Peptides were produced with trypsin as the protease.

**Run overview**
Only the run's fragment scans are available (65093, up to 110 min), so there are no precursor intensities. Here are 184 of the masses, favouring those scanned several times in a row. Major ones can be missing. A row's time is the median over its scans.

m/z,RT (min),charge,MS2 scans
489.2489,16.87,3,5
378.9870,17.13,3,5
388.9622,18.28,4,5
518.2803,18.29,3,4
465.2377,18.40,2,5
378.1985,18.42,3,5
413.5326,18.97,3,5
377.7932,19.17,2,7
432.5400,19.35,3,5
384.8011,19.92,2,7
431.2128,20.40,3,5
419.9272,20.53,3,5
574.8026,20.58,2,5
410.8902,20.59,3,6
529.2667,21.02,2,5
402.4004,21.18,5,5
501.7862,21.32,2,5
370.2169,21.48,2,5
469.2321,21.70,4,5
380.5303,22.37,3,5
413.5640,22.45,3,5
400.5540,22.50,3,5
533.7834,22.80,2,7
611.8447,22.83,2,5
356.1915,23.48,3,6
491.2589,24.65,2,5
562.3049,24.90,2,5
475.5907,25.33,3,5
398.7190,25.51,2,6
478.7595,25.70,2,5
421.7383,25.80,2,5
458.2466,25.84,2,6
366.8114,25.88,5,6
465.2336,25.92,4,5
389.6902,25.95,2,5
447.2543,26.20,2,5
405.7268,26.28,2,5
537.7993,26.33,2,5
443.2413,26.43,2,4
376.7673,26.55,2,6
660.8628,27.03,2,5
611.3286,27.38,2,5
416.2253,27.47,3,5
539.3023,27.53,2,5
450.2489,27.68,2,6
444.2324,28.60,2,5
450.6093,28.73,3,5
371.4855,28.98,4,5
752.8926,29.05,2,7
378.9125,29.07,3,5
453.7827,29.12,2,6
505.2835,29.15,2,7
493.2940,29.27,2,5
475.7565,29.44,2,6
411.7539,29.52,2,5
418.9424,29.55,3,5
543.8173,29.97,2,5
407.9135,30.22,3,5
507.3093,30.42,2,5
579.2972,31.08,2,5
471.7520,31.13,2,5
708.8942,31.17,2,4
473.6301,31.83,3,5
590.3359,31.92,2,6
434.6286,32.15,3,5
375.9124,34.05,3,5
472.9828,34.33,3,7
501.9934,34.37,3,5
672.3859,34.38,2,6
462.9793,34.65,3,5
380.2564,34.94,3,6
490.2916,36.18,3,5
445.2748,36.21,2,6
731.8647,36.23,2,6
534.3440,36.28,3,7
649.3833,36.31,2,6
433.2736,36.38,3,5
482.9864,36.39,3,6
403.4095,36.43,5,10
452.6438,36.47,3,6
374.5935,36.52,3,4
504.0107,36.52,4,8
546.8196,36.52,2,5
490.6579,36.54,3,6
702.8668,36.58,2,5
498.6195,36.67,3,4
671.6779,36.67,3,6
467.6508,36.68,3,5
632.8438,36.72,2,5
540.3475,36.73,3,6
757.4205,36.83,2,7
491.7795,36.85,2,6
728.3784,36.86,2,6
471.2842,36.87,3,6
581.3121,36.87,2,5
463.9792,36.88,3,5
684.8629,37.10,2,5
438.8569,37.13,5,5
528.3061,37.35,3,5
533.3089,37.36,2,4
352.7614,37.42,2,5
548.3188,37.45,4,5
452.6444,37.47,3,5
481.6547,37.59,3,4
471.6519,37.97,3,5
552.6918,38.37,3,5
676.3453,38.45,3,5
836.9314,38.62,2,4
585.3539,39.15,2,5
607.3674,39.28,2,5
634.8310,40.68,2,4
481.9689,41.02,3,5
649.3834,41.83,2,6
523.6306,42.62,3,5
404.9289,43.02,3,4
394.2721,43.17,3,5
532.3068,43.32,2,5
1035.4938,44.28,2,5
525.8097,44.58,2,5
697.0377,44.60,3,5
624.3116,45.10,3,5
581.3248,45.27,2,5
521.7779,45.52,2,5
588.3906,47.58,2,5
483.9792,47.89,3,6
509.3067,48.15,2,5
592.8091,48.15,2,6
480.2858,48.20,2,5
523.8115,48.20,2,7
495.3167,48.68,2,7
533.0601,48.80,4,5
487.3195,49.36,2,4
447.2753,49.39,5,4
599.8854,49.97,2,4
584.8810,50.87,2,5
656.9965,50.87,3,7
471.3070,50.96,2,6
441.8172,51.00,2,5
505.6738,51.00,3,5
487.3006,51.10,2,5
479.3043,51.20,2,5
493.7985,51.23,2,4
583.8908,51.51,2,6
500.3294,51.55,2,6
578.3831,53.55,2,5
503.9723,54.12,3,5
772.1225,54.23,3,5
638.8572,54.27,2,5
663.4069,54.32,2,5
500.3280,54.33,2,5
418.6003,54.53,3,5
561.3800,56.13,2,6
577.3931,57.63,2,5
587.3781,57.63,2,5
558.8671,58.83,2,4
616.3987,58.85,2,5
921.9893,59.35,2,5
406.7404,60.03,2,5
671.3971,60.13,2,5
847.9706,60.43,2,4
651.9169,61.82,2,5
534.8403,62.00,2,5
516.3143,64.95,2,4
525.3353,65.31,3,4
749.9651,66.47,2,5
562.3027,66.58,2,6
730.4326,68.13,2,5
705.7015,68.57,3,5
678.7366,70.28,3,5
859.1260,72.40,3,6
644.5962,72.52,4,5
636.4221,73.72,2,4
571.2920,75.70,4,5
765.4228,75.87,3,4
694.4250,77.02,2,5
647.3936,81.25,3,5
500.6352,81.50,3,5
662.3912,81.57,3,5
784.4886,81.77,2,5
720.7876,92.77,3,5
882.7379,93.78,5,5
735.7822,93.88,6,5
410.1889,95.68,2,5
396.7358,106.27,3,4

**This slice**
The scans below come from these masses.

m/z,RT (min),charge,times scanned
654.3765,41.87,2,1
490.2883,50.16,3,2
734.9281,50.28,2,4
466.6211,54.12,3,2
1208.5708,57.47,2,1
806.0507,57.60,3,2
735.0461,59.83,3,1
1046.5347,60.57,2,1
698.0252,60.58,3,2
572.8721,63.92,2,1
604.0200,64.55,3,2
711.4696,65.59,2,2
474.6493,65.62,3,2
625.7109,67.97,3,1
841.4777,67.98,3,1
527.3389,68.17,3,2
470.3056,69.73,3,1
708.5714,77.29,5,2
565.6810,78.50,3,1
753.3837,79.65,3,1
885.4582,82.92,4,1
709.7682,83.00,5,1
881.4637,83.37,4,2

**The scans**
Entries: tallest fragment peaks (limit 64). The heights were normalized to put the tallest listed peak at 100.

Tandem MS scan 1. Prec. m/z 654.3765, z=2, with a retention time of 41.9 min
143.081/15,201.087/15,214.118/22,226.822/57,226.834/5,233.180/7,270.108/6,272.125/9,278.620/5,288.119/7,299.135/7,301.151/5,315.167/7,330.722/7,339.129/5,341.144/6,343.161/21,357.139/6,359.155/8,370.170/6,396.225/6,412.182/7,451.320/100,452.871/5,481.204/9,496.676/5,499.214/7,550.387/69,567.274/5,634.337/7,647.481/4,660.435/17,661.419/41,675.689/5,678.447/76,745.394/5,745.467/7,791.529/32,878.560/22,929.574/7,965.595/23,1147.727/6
Match: AAAESSIQVK[TMTpro]
Probability correct: 0.99
Fragment matches: b2 (143.081); int. AE (201.087); b3 (214.118); int. AES-H2O (270.108); int. AAE (272.125); int. AES (288.119); a4 (315.167); b4 (343.161); int. AAES (359.155); b5-H2O (412.182); y1 (451.320); b6-H2O (499.214); y2 (550.387); y3-H2O (660.435); y3-NH3 (661.419); y3 (678.447); y4 (791.529); y5 (878.560); y6 (965.595)

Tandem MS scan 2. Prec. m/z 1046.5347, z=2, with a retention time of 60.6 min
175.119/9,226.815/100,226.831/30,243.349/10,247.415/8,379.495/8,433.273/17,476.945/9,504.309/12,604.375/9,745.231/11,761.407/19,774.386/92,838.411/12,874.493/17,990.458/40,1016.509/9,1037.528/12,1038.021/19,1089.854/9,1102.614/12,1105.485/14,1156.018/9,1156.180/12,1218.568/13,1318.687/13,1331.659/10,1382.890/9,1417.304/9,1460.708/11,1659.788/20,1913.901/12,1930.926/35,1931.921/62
Match: [TMTpro]-QAQEILDTDHYGLER
Probability correct: 0.99
Fragment matches: y1 (175.119); b1 (433.273); b2 (504.309); a3 (604.375); b4 (761.407); y6 (774.386); b12 2+ (838.411); b5 (874.493); y8 (990.458); parent-H2O 2+ (1037.528); parent-NH3 2+ (1038.021); b7 (1102.614); y9 (1105.485); y10 (1218.568); b9 (1318.687); y11 (1331.659); y12 (1460.708); y14 (1659.788)

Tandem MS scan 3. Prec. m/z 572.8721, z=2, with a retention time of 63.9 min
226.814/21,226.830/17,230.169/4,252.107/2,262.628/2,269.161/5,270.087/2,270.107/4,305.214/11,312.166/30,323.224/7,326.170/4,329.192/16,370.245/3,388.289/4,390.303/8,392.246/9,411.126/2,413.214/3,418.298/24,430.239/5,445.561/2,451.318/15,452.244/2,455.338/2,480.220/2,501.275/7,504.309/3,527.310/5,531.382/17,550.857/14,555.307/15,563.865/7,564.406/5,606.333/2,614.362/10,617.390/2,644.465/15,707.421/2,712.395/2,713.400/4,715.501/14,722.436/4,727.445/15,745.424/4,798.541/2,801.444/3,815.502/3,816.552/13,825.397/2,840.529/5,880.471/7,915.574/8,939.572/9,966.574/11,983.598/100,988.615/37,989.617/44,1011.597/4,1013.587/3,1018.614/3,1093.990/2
Match: [TMTpro]-LIIATPGR
Probability correct: 0.50
Other possibilities: [TMTpro]-ILIATPGR (prob. 0.50)
Mass alone cannot separate the I and L versions.
Fragment matches (top candidate): cleaved tag (305.214); y3-NH3 (312.166); y3 (329.192); a1 (390.303); y4-NH3 (413.214); b1 (418.298); y4 (430.239); y5 (501.275); b2 (531.382); parent-H2O 2+ (563.865); y6 (614.362); b3 (644.465); b4 (715.501); y7 (727.445); b5-H2O (798.541); b5 (816.552)

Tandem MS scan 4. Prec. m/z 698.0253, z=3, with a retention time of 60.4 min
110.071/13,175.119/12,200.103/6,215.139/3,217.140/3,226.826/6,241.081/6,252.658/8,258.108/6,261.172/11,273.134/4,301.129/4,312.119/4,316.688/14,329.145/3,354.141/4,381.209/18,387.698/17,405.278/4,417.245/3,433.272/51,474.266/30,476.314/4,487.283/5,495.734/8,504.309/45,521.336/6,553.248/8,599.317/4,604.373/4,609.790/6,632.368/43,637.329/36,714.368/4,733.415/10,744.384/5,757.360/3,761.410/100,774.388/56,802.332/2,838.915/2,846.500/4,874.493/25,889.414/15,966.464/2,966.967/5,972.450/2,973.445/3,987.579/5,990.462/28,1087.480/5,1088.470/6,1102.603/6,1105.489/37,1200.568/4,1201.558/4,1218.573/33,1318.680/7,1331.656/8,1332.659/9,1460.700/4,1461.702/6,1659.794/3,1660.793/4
The same neutral mass as scan 2, in a different charge state and at about the same time. Recurring here: that scan's y1, y6, y8, y9, y10, y11, y12 and y14.
Match: [TMTpro]-QAQEILDTDHYGLER
Probability correct: 0.99
Fragment matches: Imm-H (110.071); y1 (175.119); int. AQ (200.103); int. QE (258.108); int. HY-CO (273.134); int. HY (301.129); int. AQE (329.145); int. TDH (354.141); y6 2+ (387.698); a1 (405.278); y3 (417.245); b1 (433.272); y4 (474.266); a2 (476.314); b2-NH3 (487.283); y8 2+ (495.734); b2 (504.309); y9 2+ (553.248); a3 (604.373); y10 2+ (609.790); b3 (632.368); y5 (637.329); a4 (733.415); b4-NH3 (744.384); y6-NH3 (757.360); b4 (761.410); y6 (774.388); a5 (846.500); b5 (874.493); y7 (889.414); y8-H2O (972.450); b6 (987.579); y8 (990.462); y9-H2O (1087.480); y9-NH3 (1088.470); b7 (1102.603); y9 (1105.489); y10-H2O (1200.568); y10 (1218.573); b9 (1318.680); y11 (1331.656); y11 isotope (1332.659); y12 (1460.700); y12 isotope (1461.702); y14 (1659.794); y14 isotope (1660.793)

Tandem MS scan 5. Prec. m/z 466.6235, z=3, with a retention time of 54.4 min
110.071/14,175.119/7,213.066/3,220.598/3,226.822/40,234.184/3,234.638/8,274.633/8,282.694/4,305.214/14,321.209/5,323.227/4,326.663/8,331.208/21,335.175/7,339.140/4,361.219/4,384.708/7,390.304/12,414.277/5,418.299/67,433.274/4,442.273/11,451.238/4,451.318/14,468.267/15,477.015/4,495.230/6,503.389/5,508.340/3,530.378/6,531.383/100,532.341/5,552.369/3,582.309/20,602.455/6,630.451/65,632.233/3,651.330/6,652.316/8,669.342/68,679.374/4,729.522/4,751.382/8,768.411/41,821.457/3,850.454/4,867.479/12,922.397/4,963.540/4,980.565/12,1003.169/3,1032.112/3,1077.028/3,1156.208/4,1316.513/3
Match: [TMTpro]-ILVVSNHGVR
Probability correct: 0.99
Fragment matches: Imm-H (110.071); y1 (175.119); y4 2+ (234.638); cleaved tag (305.214); y6-NH3 2+ (326.663); y3 (331.208); y6 2+ (335.175); int. SNH (339.140); y7 2+ (384.708); a1 (390.304); b1 (418.299); y4-NH3 (451.238); y4 (468.267); a2 (503.389); b2 (531.383); y5 (582.309); a3 (602.455); b3 (630.451); y6-H2O (651.330); y6-NH3 (652.316); y6 (669.342); b4 (729.522); y7-NH3 (751.382); y7 (768.411); y8-NH3 (850.454); y8 (867.479); y9-NH3 (963.540); y9 (980.565)

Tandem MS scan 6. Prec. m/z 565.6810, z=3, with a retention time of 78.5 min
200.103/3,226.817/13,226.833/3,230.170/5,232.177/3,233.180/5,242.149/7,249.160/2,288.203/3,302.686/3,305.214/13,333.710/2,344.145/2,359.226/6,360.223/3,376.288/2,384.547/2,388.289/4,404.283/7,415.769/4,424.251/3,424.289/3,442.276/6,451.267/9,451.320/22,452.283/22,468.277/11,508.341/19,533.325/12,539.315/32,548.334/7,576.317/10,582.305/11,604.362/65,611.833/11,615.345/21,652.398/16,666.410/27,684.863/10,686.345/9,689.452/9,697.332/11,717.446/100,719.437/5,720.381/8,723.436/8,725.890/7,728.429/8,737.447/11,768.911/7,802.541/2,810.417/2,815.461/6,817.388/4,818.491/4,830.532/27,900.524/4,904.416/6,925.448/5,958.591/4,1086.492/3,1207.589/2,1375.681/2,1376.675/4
Match: [TMTpro]-VEALLQATGGK[TMTpro]
Probability correct: 0.99
Fragment matches: int. QA (200.103); int. LQ (242.149); cleaved tag (305.214); y4 2+ (333.710); y5-H2O 2+ (360.223); a1 (376.288); b1 (404.283); y6-H2O 2+ (424.251); y1 (451.320); y2 (508.341); b2 (533.325); y3-NH3 (548.334); b3 (604.362); y4 (666.410); a4 (689.452); b4 (717.446); y5-H2O (719.437); y5 (737.447); a5 (802.541); b5 (830.532); b6 (958.591)

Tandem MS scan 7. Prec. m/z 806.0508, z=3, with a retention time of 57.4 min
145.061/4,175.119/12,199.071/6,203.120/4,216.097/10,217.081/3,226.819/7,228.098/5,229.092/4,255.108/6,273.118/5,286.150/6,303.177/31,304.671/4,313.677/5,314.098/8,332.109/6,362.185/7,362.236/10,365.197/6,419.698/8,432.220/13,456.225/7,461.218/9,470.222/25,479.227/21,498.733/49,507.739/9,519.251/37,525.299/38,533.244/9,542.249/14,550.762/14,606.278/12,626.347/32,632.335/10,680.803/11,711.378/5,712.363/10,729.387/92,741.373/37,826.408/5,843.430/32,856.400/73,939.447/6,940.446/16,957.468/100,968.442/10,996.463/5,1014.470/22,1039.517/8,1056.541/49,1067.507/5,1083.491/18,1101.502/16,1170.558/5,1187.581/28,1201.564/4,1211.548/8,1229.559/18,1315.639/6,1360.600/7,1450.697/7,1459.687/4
Match: [TMTpro]-GYTDDTGSQMVNNPLSEQR
Probability correct: 0.99
Fragment matches: int. GS (145.061); y1 (175.119); int. TD-H2O (199.071); int. SQ (216.097); int. TD (217.081); int. NN (229.092); int. GSQ-H2O (255.108); int. GSQ (273.118); y2-NH3 (286.150); y2 (303.177); int. TDD-H2O (314.098); int. TDD (332.109); b1 (362.236); y6 2+ (365.197); y3 (432.220); y4 (519.251); b2 (525.299); b3 (626.347); y5 (632.335); y6-H2O (711.378); y6-NH3 (712.363); y6 (729.387); b4 (741.373); y7-NH3 (826.408); y7 (843.430); b5 (856.400); y8-NH3 (940.446); b7-H2O (996.463); b7 (1014.470); y9-NH3 (1039.517); y9 (1056.541); b8-H2O (1083.491); b8 (1101.502); y10-NH3 (1170.558); y10 (1187.581); a9 (1201.564); b9-H2O (1211.548); b9 (1229.559); y11 (1315.639); b10 (1360.600)

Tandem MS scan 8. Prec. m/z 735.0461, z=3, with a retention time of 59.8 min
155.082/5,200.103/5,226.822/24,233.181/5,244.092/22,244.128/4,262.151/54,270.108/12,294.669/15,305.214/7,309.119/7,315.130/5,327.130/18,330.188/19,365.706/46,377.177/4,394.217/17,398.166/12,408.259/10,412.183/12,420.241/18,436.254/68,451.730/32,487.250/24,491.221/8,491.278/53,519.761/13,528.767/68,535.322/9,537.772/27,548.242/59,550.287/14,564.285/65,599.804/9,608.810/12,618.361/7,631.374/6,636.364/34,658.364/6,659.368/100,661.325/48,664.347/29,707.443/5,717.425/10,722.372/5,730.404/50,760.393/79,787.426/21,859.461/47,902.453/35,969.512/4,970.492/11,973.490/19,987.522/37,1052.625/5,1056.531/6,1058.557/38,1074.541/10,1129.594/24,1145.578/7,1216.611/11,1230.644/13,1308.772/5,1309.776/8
Match: [TMTpro]-DAPAAGDATAAQVVLGNDSR
Probability correct: 0.99
Fragment matches: int. AQ (200.103); int. AGD (244.092); int. ATA (244.128); y2 (262.151); cleaved tag (305.214); int. AAGD (315.130); y3 (377.177); int. PAAGD (412.183); b1 (420.241); y4 (491.221); b2 (491.278); y5 (548.242); a4 (631.374); b4 (659.368); y6 (661.325); b5 (730.404); y7 (760.393); b6 (787.426); y8 (859.461); b7 (902.453); y9-H2O (969.512); y9-NH3 (970.492); b8 (973.490); y9 (987.522); b9-H2O (1056.531); y10 (1058.557); b9 (1074.541); y11 (1129.594); b10 (1145.578); b11 (1216.611); y12 (1230.644)

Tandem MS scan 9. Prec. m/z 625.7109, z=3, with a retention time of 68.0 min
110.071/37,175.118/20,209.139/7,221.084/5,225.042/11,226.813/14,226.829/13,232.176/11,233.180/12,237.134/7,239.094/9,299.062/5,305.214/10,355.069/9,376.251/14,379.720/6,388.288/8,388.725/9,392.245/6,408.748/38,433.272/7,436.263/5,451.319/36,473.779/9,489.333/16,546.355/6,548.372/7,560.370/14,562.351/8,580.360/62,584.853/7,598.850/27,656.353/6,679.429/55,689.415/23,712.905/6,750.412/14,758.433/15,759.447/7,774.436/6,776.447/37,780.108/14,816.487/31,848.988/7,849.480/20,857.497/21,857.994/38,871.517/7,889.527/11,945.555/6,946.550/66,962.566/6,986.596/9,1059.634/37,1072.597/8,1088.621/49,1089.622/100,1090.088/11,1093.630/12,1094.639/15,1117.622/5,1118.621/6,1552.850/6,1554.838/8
Match: [TMTpro]-AIAESIGIHVEK[TMTpro]
Probability correct: 0.99
Fragment matches: Imm-H (110.071); int. HV-CO (209.139); int. HV (237.134); cleaved tag (305.214); b1 (376.251); y4 2+ (408.748); y1 (451.319); b2 (489.333); b3 (560.370); y2-H2O (562.351); y2 (580.360); y8-H2O 2+ (584.853); b9 2+ (598.850); y3 (679.429); b4 (689.415); b11 2+ (712.905); b5-H2O (758.433); b5 (776.447); y4 (816.487); b6-H2O (871.517); b6 (889.527); b7 (946.550); y6 (986.596); b8 (1059.634)

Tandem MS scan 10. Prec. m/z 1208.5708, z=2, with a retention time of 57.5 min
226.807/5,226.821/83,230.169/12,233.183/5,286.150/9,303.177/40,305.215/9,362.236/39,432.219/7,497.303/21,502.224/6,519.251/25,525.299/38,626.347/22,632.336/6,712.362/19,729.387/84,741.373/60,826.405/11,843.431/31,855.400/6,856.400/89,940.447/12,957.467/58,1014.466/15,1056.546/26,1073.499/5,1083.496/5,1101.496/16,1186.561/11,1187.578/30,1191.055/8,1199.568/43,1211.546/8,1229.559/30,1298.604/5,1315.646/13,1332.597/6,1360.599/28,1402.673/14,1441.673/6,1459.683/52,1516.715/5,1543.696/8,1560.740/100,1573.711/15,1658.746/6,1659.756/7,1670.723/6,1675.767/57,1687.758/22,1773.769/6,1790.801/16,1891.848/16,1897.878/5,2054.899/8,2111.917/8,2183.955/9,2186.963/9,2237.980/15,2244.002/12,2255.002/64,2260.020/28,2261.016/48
Same neutral mass as scan 7, at another charge and at about the same time. Recurring here: that scan's y3, y4, y5, y6, y7, y9, y10 and y11.
Match: [TMTpro]-GYTDDTGSQMVNNPLSEQR
Probability correct: 0.99
Fragment matches: y2-NH3 (286.150); y2 (303.177); cleaved tag (305.215); b1 (362.236); y3 (432.219); a2 (497.303); y4-NH3 (502.224); y4 (519.251); b2 (525.299); b3 (626.347); y5 (632.336); y6-NH3 (712.362); y6 (729.387); b4 (741.373); y7-NH3 (826.405); y7 (843.431); b5 (856.400); y8-NH3 (940.447); b7 (1014.466); y9 (1056.546); a8 (1073.499); b8-H2O (1083.496); b8 (1101.496); y10 (1187.578); parent-H2O 2+ (1199.568); b9-H2O (1211.546); b9 (1229.559); y11-NH3 (1298.604); y11 (1315.646); a10 (1332.597); b10 (1360.599); y12 (1402.673); y14 (1560.740); b12 (1573.711); y15-NH3 (1658.746); a13 (1659.756); b13-NH3 (1670.723); y15 (1675.767); b13 (1687.758); y16-NH3 (1773.769); y16 (1790.801); y17 (1891.848); b15 (1897.878); y18 (2054.899)

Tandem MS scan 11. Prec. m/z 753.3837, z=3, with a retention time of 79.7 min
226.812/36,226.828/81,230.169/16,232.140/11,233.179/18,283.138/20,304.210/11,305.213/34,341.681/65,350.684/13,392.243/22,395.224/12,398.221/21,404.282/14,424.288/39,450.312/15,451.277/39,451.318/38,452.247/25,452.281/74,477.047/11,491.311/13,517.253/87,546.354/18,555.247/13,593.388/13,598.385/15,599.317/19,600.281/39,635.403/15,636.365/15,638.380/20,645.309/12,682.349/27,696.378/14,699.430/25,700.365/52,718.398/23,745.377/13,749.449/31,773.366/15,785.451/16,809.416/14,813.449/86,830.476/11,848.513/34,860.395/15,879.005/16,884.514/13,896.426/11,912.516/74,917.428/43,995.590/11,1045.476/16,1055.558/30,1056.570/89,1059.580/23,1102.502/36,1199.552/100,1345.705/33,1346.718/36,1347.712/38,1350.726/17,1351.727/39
Match: [TMTpro]-M[Oxidation]FTLVFPGQGSQQPGMGR
Probability correct: 0.99
Fragment matches: y2 (232.140); int. PGQ (283.138); cleaved tag (305.213); b1 (452.247); y5 (517.253); int. PGQGSQ (555.247); b2 (599.317); y12 2+ (600.281); b3-CH4SO (636.365); y6 (645.309); b3-H2O (682.349); b3 (700.365); b4-CH4SO (749.449); y7 (773.366); a4 (785.451); b4 (813.449); b5-CH4SO (848.513); y8 (860.395); b5 (912.516); y9 (917.428); b6-CH4SO (995.590); y10 (1045.476); b6 (1059.580); y11 (1102.502); y12 (1199.552)

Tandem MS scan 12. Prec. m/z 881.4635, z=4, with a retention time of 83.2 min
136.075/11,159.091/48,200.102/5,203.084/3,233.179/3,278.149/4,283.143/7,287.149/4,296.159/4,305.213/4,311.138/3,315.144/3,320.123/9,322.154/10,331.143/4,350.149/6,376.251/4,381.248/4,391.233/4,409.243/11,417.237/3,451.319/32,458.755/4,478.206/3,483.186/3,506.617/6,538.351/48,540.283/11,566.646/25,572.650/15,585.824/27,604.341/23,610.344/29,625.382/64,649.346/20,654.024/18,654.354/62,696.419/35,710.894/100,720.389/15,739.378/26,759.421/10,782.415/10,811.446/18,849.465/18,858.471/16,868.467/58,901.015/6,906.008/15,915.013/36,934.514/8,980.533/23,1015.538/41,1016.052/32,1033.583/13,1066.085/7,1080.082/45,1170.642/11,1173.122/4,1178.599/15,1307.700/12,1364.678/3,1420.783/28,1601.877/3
Match: [TMTpro]-ATGDIATVHHLPPTLMAQWYFGDASSK[TMTpro]
Probability correct: 0.98
Fragment matches: Imm-Y (136.075); Imm-W (159.091); int. AQ (200.102); int. MA (203.084); int. PPT-H2O (278.149); int. YF-CO (283.143); int. QW-CO (287.149); int. PPT (296.159); cleaved tag (305.213); int. YF (311.138); int. QW (315.144); int. FGD (320.123); int. WY-CO (322.154); int. MAQ (331.143); int. WY (350.149); b1 (376.251); int. LPPT (409.243); y1 (451.319); int. QWY (478.206); int. YFGD (483.186); b12 3+ (506.617); y2 (538.351); int. PPTLM (540.283); b14 3+ (572.650); b9 2+ (585.824); b15 3+ (610.344); y3 (625.382); b4 (649.346); b16 3+ (654.024); b10 2+ (654.354); y4 (696.419); b11 2+ (710.894); b18 3+ (720.389); b12 2+ (759.421); b19 3+ (782.415); y5 (811.446); b14-H2O 2+ (849.465); b14 2+ (858.471); y6 (868.467); b15-H2O 2+ (906.008); b15 2+ (915.013); b7 (934.514); b16 2+ (980.533); y7 (1015.538); b17 2+ (1016.052); b8 (1033.583); b18 2+ (1080.082); b9 (1170.642); b19 2+ (1173.122); y8 (1178.599); b10 (1307.700); y9 (1364.678); b11 (1420.783)

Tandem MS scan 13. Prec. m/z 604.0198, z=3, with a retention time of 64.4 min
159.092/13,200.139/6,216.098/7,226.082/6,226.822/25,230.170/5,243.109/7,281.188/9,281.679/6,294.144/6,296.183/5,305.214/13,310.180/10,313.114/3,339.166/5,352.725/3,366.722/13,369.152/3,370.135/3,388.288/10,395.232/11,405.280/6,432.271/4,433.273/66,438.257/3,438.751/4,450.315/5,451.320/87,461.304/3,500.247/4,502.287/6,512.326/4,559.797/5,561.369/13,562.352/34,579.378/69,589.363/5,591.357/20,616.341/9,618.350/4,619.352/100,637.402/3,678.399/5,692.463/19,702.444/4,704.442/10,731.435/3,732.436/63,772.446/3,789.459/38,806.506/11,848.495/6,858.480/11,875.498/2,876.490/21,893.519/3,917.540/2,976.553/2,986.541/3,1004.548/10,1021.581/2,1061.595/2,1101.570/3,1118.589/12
Match: [TMTpro]-QWLGSQNLQK[TMTpro]
Probability correct: 0.99
Fragment matches: Imm-W (159.092); int. SQ (216.098); int. QN (243.109); y2-NH3 2+ (281.679); cleaved tag (305.214); a1 (405.280); b1 (433.273); y1 (451.320); y2-H2O (561.369); y2-NH3 (562.352); y2 (579.378); a2 (591.357); b2 (619.352); y3 (692.463); a3 (704.442); b3 (732.436); b4 (789.459); y4 (806.506); a5 (848.495); b5-H2O (858.480); b5 (876.490); y5-NH3 (917.540); a6 (976.553); b6-H2O (986.541); b6 (1004.548); y7-NH3 (1061.595); b7-NH3 (1101.570); b7 (1118.589)

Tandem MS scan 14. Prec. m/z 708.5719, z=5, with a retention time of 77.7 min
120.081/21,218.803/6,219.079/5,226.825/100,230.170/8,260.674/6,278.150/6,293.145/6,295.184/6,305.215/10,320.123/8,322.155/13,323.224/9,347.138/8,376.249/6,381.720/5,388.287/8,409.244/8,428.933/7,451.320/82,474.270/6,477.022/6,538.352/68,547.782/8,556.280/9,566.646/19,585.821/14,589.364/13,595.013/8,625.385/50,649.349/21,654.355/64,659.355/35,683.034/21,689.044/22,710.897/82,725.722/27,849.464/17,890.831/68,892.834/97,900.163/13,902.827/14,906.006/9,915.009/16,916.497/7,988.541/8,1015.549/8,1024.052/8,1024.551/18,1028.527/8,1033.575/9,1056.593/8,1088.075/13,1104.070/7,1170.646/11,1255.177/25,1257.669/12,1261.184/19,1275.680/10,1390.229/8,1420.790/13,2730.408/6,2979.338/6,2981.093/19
Relative to scan 12, the neutral mass is about 16.00 Da heavier. Shared peaks include that scan's b10 2+, b11, b11 2+, b15 2+, y1, y2, y3 and y7. Moved by the same mass, divided by the ion's charge: scan 12's b16 2+ to 988.541, b16 3+ to 659.355, b17 2+ to 1024.052, b18 2+ to 1088.075, b18 3+ to 725.722.
Match: [TMTpro]-ATGDIATVHHLPPTLM[Oxidation]AQWYFGDASSK[TMTpro]
Probability correct: 0.99
Fragment matches: Imm-F (120.081); int. M[Oxidation]A (219.079); y2-H2O 2+ (260.674); cleaved tag (305.215); int. FGD (320.123); int. M[Oxidation]AQ (347.138); b1 (376.249); int. LPPT (409.244); y1 (451.320); b11 3+ (474.270); y2 (538.352); int. PPTLM[Oxidation] (556.280); b9 2+ (585.821); y3 (625.385); b4 (649.349); b10 2+ (654.355); b16 3+ (659.355); b17 3+ (683.034); b11 2+ (710.897); b18 3+ (725.722); b14-H2O 2+ (849.464); b15-H2O 2+ (906.006); b15 2+ (915.009); b7-H2O (916.497); b16 2+ (988.541); y7 (1015.549); b17 2+ (1024.052); b17 2+ isotope (1024.551); b8 (1033.575); b18 2+ (1088.075); b9 (1170.646); b11 (1420.790)

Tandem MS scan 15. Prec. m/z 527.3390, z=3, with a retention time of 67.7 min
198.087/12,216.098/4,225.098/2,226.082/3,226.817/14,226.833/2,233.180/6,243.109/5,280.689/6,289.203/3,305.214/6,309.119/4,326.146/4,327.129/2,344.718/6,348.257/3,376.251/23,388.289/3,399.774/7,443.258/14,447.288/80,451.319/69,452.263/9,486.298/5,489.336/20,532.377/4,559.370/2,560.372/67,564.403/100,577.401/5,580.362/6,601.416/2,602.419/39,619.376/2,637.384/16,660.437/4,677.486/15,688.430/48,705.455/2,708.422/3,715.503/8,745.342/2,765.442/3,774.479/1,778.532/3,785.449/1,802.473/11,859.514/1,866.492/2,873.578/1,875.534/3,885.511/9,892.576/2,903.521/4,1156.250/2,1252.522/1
Match: [TMTpro]-AALQNTILK[TMTpro]
Probability correct: 0.99
Fragment matches: int. NT-H2O (198.087); int. NT (216.098); int. QN (243.109); cleaved tag (305.214); a1 (348.257); b1 (376.251); b2 (447.288); y1 (451.319); a3 (532.377); b3 (560.372); y2 (564.403); a4 (660.437); y3 (677.486); b4 (688.430); a5 (774.479); y4 (778.532); b5-NH3 (785.449); b5 (802.473); b6-H2O (885.511); y5 (892.576); b6 (903.521)

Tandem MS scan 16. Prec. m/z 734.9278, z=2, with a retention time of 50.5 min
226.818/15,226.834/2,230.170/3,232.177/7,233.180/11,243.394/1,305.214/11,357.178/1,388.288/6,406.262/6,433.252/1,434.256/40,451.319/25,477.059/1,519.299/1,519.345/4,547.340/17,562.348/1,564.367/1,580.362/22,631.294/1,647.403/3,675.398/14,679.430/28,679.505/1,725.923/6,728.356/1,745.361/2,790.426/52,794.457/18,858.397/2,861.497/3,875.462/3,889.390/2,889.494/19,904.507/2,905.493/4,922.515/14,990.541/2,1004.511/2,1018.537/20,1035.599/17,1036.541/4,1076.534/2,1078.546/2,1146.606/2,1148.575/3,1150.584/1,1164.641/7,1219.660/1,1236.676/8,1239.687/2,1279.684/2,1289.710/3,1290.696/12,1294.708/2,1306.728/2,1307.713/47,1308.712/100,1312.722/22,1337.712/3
Match: [TMTpro]-EIQDVEK[TMTpro]
Probability correct: 0.99
Fragment matches: cleaved tag (305.214); int. IQD (357.178); a1 (406.262); b1 (434.256); y1 (451.319); a2 (519.345); b2 (547.340); y2-H2O (562.348); y2 (580.362); a3 (647.403); b3 (675.398); y3 (679.430); parent-H2O 2+ (725.923); b4 (790.426); y4 (794.457); a5 (861.497); b5 (889.494); y5-H2O (904.507); y5-NH3 (905.493); y5 (922.515); a6 (990.541); b6 (1018.537); y6 (1035.599)

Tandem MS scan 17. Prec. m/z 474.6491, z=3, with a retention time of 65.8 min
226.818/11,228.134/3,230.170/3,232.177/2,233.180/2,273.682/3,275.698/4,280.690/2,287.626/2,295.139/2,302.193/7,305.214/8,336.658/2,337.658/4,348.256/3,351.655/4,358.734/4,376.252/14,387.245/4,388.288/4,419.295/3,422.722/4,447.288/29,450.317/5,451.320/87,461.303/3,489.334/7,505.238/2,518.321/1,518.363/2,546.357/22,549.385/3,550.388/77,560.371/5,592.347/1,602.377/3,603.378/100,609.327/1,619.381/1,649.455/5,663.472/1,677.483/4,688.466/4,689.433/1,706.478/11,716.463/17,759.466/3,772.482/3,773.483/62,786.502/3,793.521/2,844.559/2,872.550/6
Match: [TMTpro]-AAVGLGVVK[TMTpro]
Probability correct: 0.99
Fragment matches: int. AVG (228.134); y2 2+ (275.698); cleaved tag (305.214); a1 (348.256); b1 (376.252); a2 (419.295); b2 (447.288); y1 (451.320); a3 (518.363); b3 (546.357); y2 (550.388); b4 (603.378); y3 (649.455); y4-H2O (688.466); y4 (706.478); b5 (716.463); b6 (773.483); a7 (844.559); b7 (872.550)

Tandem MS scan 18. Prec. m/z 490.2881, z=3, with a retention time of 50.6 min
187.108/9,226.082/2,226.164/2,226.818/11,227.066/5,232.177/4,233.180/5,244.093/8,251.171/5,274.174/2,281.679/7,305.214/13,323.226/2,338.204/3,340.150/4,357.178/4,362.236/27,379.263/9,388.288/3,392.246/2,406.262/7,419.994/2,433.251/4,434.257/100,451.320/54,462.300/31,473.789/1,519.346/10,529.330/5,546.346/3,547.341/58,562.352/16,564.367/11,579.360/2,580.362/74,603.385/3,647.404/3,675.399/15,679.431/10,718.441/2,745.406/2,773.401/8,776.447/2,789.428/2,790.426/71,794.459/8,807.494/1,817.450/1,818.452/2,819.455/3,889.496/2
Same neutral mass as scan 16, in a different charge state and at about the same time. Shared peaks include that scan's b2, b3, b4, b5, y1, y2, y3 and y4.
Match: [TMTpro]-EIQDVEK[TMTpro]
Probability correct: 0.99
Fragment matches: y1 2+ (226.164); int. QD (244.093); y2-H2O 2+ (281.679); cleaved tag (305.214); int. IQD (357.178); a1 (406.262); b1 (434.257); y1 (451.320); a2 (519.346); b2-H2O (529.330); b2 (547.341); y2-H2O (562.352); y2 (580.362); a3 (647.404); b3 (675.399); y3 (679.431); b4-NH3 (773.401); y4-H2O (776.447); b4 (790.426); y4 (794.459); b5 (889.496)

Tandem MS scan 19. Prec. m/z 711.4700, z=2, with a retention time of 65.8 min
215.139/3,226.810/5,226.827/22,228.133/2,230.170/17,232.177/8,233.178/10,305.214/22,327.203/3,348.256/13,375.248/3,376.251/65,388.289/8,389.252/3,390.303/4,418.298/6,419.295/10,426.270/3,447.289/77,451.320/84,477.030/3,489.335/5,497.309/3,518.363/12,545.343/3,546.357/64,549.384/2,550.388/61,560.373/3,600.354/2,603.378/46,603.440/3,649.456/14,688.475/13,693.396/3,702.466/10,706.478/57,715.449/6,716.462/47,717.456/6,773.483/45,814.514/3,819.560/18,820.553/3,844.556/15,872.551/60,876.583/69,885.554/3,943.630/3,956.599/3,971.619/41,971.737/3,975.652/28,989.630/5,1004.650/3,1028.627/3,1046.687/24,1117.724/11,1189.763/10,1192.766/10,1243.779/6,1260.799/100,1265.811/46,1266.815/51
Same neutral mass as scan 17, in a different charge state and at about the same time. Shared peaks include that scan's b4, b5, b6, b7, y1, y2, y3 and y4.
Match: [TMTpro]-AAVGLGVVK[TMTpro]
Probability correct: 0.99
Fragment matches: int. AVG (228.133); cleaved tag (305.214); int. VGLG (327.203); a1 (348.256); b1 (376.251); a2 (419.295); b2 (447.289); y1 (451.320); a3 (518.363); b3 (546.357); y2 (550.388); b4 (603.378); y3 (649.456); parent-H2O 2+ (702.466); y4 (706.478); b5 (716.462); b6 (773.483); y5 (819.560); a7 (844.556); b7 (872.551); y6 (876.583); a8 (943.630); b8 (971.619); y7 (975.652); y8 (1046.687)

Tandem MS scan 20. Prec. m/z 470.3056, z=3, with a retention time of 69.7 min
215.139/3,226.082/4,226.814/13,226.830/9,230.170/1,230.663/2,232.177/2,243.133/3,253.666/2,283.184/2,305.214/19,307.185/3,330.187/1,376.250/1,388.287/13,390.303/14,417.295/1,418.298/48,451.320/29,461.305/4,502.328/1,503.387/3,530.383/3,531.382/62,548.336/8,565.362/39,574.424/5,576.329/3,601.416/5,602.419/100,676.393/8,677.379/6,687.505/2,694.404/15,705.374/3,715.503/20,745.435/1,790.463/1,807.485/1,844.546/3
Match: [TMTpro]-IIALENK[TMTpro]
Probability correct: 0.95
Fragment matches: int. LE-CO (215.139); int. LE (243.133); y2 2+ (283.184); cleaved tag (305.214); a1 (390.303); b1 (418.298); y1 (451.320); a2 (503.387); b2 (531.382); y2-NH3 (548.336); y2 (565.362); a3 (574.424); b3 (602.419); y3-H2O (676.393); y3-NH3 (677.379); a4 (687.505); y3 (694.404); b4 (715.503); y4-NH3 (790.463); y4 (807.485); b5 (844.546)

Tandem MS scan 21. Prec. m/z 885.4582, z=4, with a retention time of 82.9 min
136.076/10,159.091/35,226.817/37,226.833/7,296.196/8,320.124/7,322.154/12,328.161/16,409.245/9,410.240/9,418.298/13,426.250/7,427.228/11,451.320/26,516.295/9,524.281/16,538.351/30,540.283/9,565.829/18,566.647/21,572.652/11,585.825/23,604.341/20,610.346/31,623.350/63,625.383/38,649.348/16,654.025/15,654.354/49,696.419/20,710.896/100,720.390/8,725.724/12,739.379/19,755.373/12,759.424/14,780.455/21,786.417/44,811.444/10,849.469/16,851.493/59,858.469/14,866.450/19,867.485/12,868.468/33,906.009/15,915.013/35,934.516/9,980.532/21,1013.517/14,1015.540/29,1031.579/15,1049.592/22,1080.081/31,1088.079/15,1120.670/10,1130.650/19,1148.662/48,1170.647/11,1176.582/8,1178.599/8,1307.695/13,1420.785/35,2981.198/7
The same neutral mass as scan 14, at another charge, but 5 min later. Recurring here: scan 14's b11 2+, b15 2+, b18 2+, b18 3+, y1, y2, y3 and y7.
Match: [TMTpro]-ATGDIATVHHLPPTLM[Oxidation]AQWYFGDASSK[TMTpro]
Probability correct: 0.95
Fragment matches: Imm-Y (136.076); Imm-W (159.091); int. FGD (320.124); int. LPPT (409.245); y1 (451.320); y2 (538.351); b14 3+ (572.652); b9 2+ (585.825); b15 3+ (610.346); y3 (625.383); b4 (649.348); b10 2+ (654.354); y4 (696.419); b11 2+ (710.896); b18 3+ (725.724); b12 2+ (759.424); y5 (811.444); b14-H2O 2+ (849.469); b14 2+ (858.469); y6 (868.468); b15-H2O 2+ (906.009); b15 2+ (915.013); b7 (934.516); y7 (1015.540); b18 2+ (1088.079); b9 (1170.647); y18-NH3 2+ (1176.582); y8 (1178.599); b10 (1307.695); b11 (1420.785)

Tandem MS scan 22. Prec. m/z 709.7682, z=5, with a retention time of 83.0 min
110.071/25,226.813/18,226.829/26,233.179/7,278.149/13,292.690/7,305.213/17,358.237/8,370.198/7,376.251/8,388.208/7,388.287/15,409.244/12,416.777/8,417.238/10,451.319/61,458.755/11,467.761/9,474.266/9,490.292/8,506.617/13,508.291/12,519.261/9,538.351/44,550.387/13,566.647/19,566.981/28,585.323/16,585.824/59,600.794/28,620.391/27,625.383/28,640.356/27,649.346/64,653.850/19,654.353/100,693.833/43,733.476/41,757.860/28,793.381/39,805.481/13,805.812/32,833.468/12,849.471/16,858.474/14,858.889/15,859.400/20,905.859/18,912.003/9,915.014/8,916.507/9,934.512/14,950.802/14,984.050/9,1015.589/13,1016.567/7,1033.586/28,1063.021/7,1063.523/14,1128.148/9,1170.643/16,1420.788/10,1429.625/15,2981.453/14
Relative to scan 12, the neutral mass is about 21.98 Da heavier. Shared peaks include scan 12's b10 2+, b11, b12 3+, b14 2+, b15 2+, y1, y2 and y3.
Match: [TMTpro]-ATGDIATVHHLPPTLMAQWYFGDASSK[TMTpro] with a sodium ion in place of a proton (+21.982 Da); the site is not settled
Probability correct: 0.90
Fragment matches: Imm-H (110.071); cleaved tag (305.213); b1 (376.251); int. HHL (388.208); int. LPPT (409.244); y1 (451.319); b11 3+ (474.266); b12 3+ (506.617); y7 2+ (519.261); y2 (538.351); b9 2+ (585.824); y8 2+ (600.794); y3 (625.383); b4 (649.346); b10 2+ (654.353); y9 2+ (693.833); y10 2+ (757.860); y11 2+ (793.381); b6 (833.468); b14-H2O 2+ (849.471); b14 2+ (858.474); b15 2+ (915.014); b7-H2O (916.507); b7 (934.512); b8 (1033.586); y16 2+ (1063.021); y16 2+ isotope (1063.523); b9 (1170.643); b11 (1420.788)

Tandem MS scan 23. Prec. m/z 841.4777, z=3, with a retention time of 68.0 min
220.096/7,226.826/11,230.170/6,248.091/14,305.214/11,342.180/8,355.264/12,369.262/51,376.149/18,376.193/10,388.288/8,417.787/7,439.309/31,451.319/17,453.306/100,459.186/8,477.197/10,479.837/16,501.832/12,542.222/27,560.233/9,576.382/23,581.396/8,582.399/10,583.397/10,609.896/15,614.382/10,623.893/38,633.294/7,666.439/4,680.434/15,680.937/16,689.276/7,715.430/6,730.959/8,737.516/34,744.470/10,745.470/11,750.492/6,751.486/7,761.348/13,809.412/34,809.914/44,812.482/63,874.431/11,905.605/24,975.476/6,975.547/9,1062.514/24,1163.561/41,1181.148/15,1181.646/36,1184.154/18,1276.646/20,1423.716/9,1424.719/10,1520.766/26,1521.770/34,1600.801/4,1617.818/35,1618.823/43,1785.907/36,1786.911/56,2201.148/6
Match: [TMTpro]-K[TMTpro]PAPPFITSTLQQESNR
Probability correct: 0.99
Fragment matches: cleaved tag (305.214); int. PPF (342.180); b1 2+ (369.262); y3 (376.193); b2 2+ (417.787); b3 2+ (453.306); int. QESN (459.186); b4 2+ (501.832); b6 2+ (623.893); y5 (633.294); b7 2+ (680.434); b7 2+ isotope (680.937); b8 2+ (730.959); b1 (737.516); y6 (761.348); y14 2+ (809.412); y14 2+ isotope (809.914); y7 (874.431); b3 (905.605); y8 (975.476); y9 (1062.514); y10 (1163.561); y11 (1276.646); y12 (1423.716); y12 isotope (1424.719); y13 (1520.766); y13 isotope (1521.770); y14-NH3 (1600.801); y14 (1617.818); y14 isotope (1618.823); y16 (1785.907); y16 isotope (1786.911)

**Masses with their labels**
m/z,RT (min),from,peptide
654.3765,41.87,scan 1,AAAESSIQVK[TMTpro]
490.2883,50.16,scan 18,[TMTpro]-EIQDVEK[TMTpro]
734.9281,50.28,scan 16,[TMTpro]-EIQDVEK[TMTpro]
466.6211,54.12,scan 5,[TMTpro]-ILVVSNHGVR
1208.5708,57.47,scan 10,[TMTpro]-GYTDDTGSQMVNNPLSEQR
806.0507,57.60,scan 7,[TMTpro]-GYTDDTGSQMVNNPLSEQR
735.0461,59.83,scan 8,[TMTpro]-DAPAAGDATAAQVVLGNDSR
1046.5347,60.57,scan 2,[TMTpro]-QAQEILDTDHYGLER
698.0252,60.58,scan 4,[TMTpro]-QAQEILDTDHYGLER
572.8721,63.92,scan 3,[TMTpro]-LIIATPGR (I or L uncertain)
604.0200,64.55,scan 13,[TMTpro]-QWLGSQNLQK[TMTpro]
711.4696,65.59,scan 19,[TMTpro]-AAVGLGVVK[TMTpro]
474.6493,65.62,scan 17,[TMTpro]-AAVGLGVVK[TMTpro]
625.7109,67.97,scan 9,[TMTpro]-AIAESIGIHVEK[TMTpro]
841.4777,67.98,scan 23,[TMTpro]-K[TMTpro]PAPPFITSTLQQESNR
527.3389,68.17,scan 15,[TMTpro]-AALQNTILK[TMTpro]
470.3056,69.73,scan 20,[TMTpro]-IIALENK[TMTpro]
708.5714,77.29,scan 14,[TMTpro]-ATGDIATVHHLPPTLM[Oxidation]AQWYFGDASSK[TMTpro]
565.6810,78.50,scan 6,[TMTpro]-VEALLQATGGK[TMTpro]
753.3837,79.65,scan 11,[TMTpro]-M[Oxidation]FTLVFPGQGSQQPGMGR
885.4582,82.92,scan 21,[TMTpro]-ATGDIATVHHLPPTLM[Oxidation]AQWYFGDASSK[TMTpro]
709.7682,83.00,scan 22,[TMTpro]-ATGDIATVHHLPPTLMAQWYFGDASSK[TMTpro] + a sodium ion in place of a proton (+21.982 Da) (site open)
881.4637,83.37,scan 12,[TMTpro]-ATGDIATVHHLPPTLMAQWYFGDASSK[TMTpro]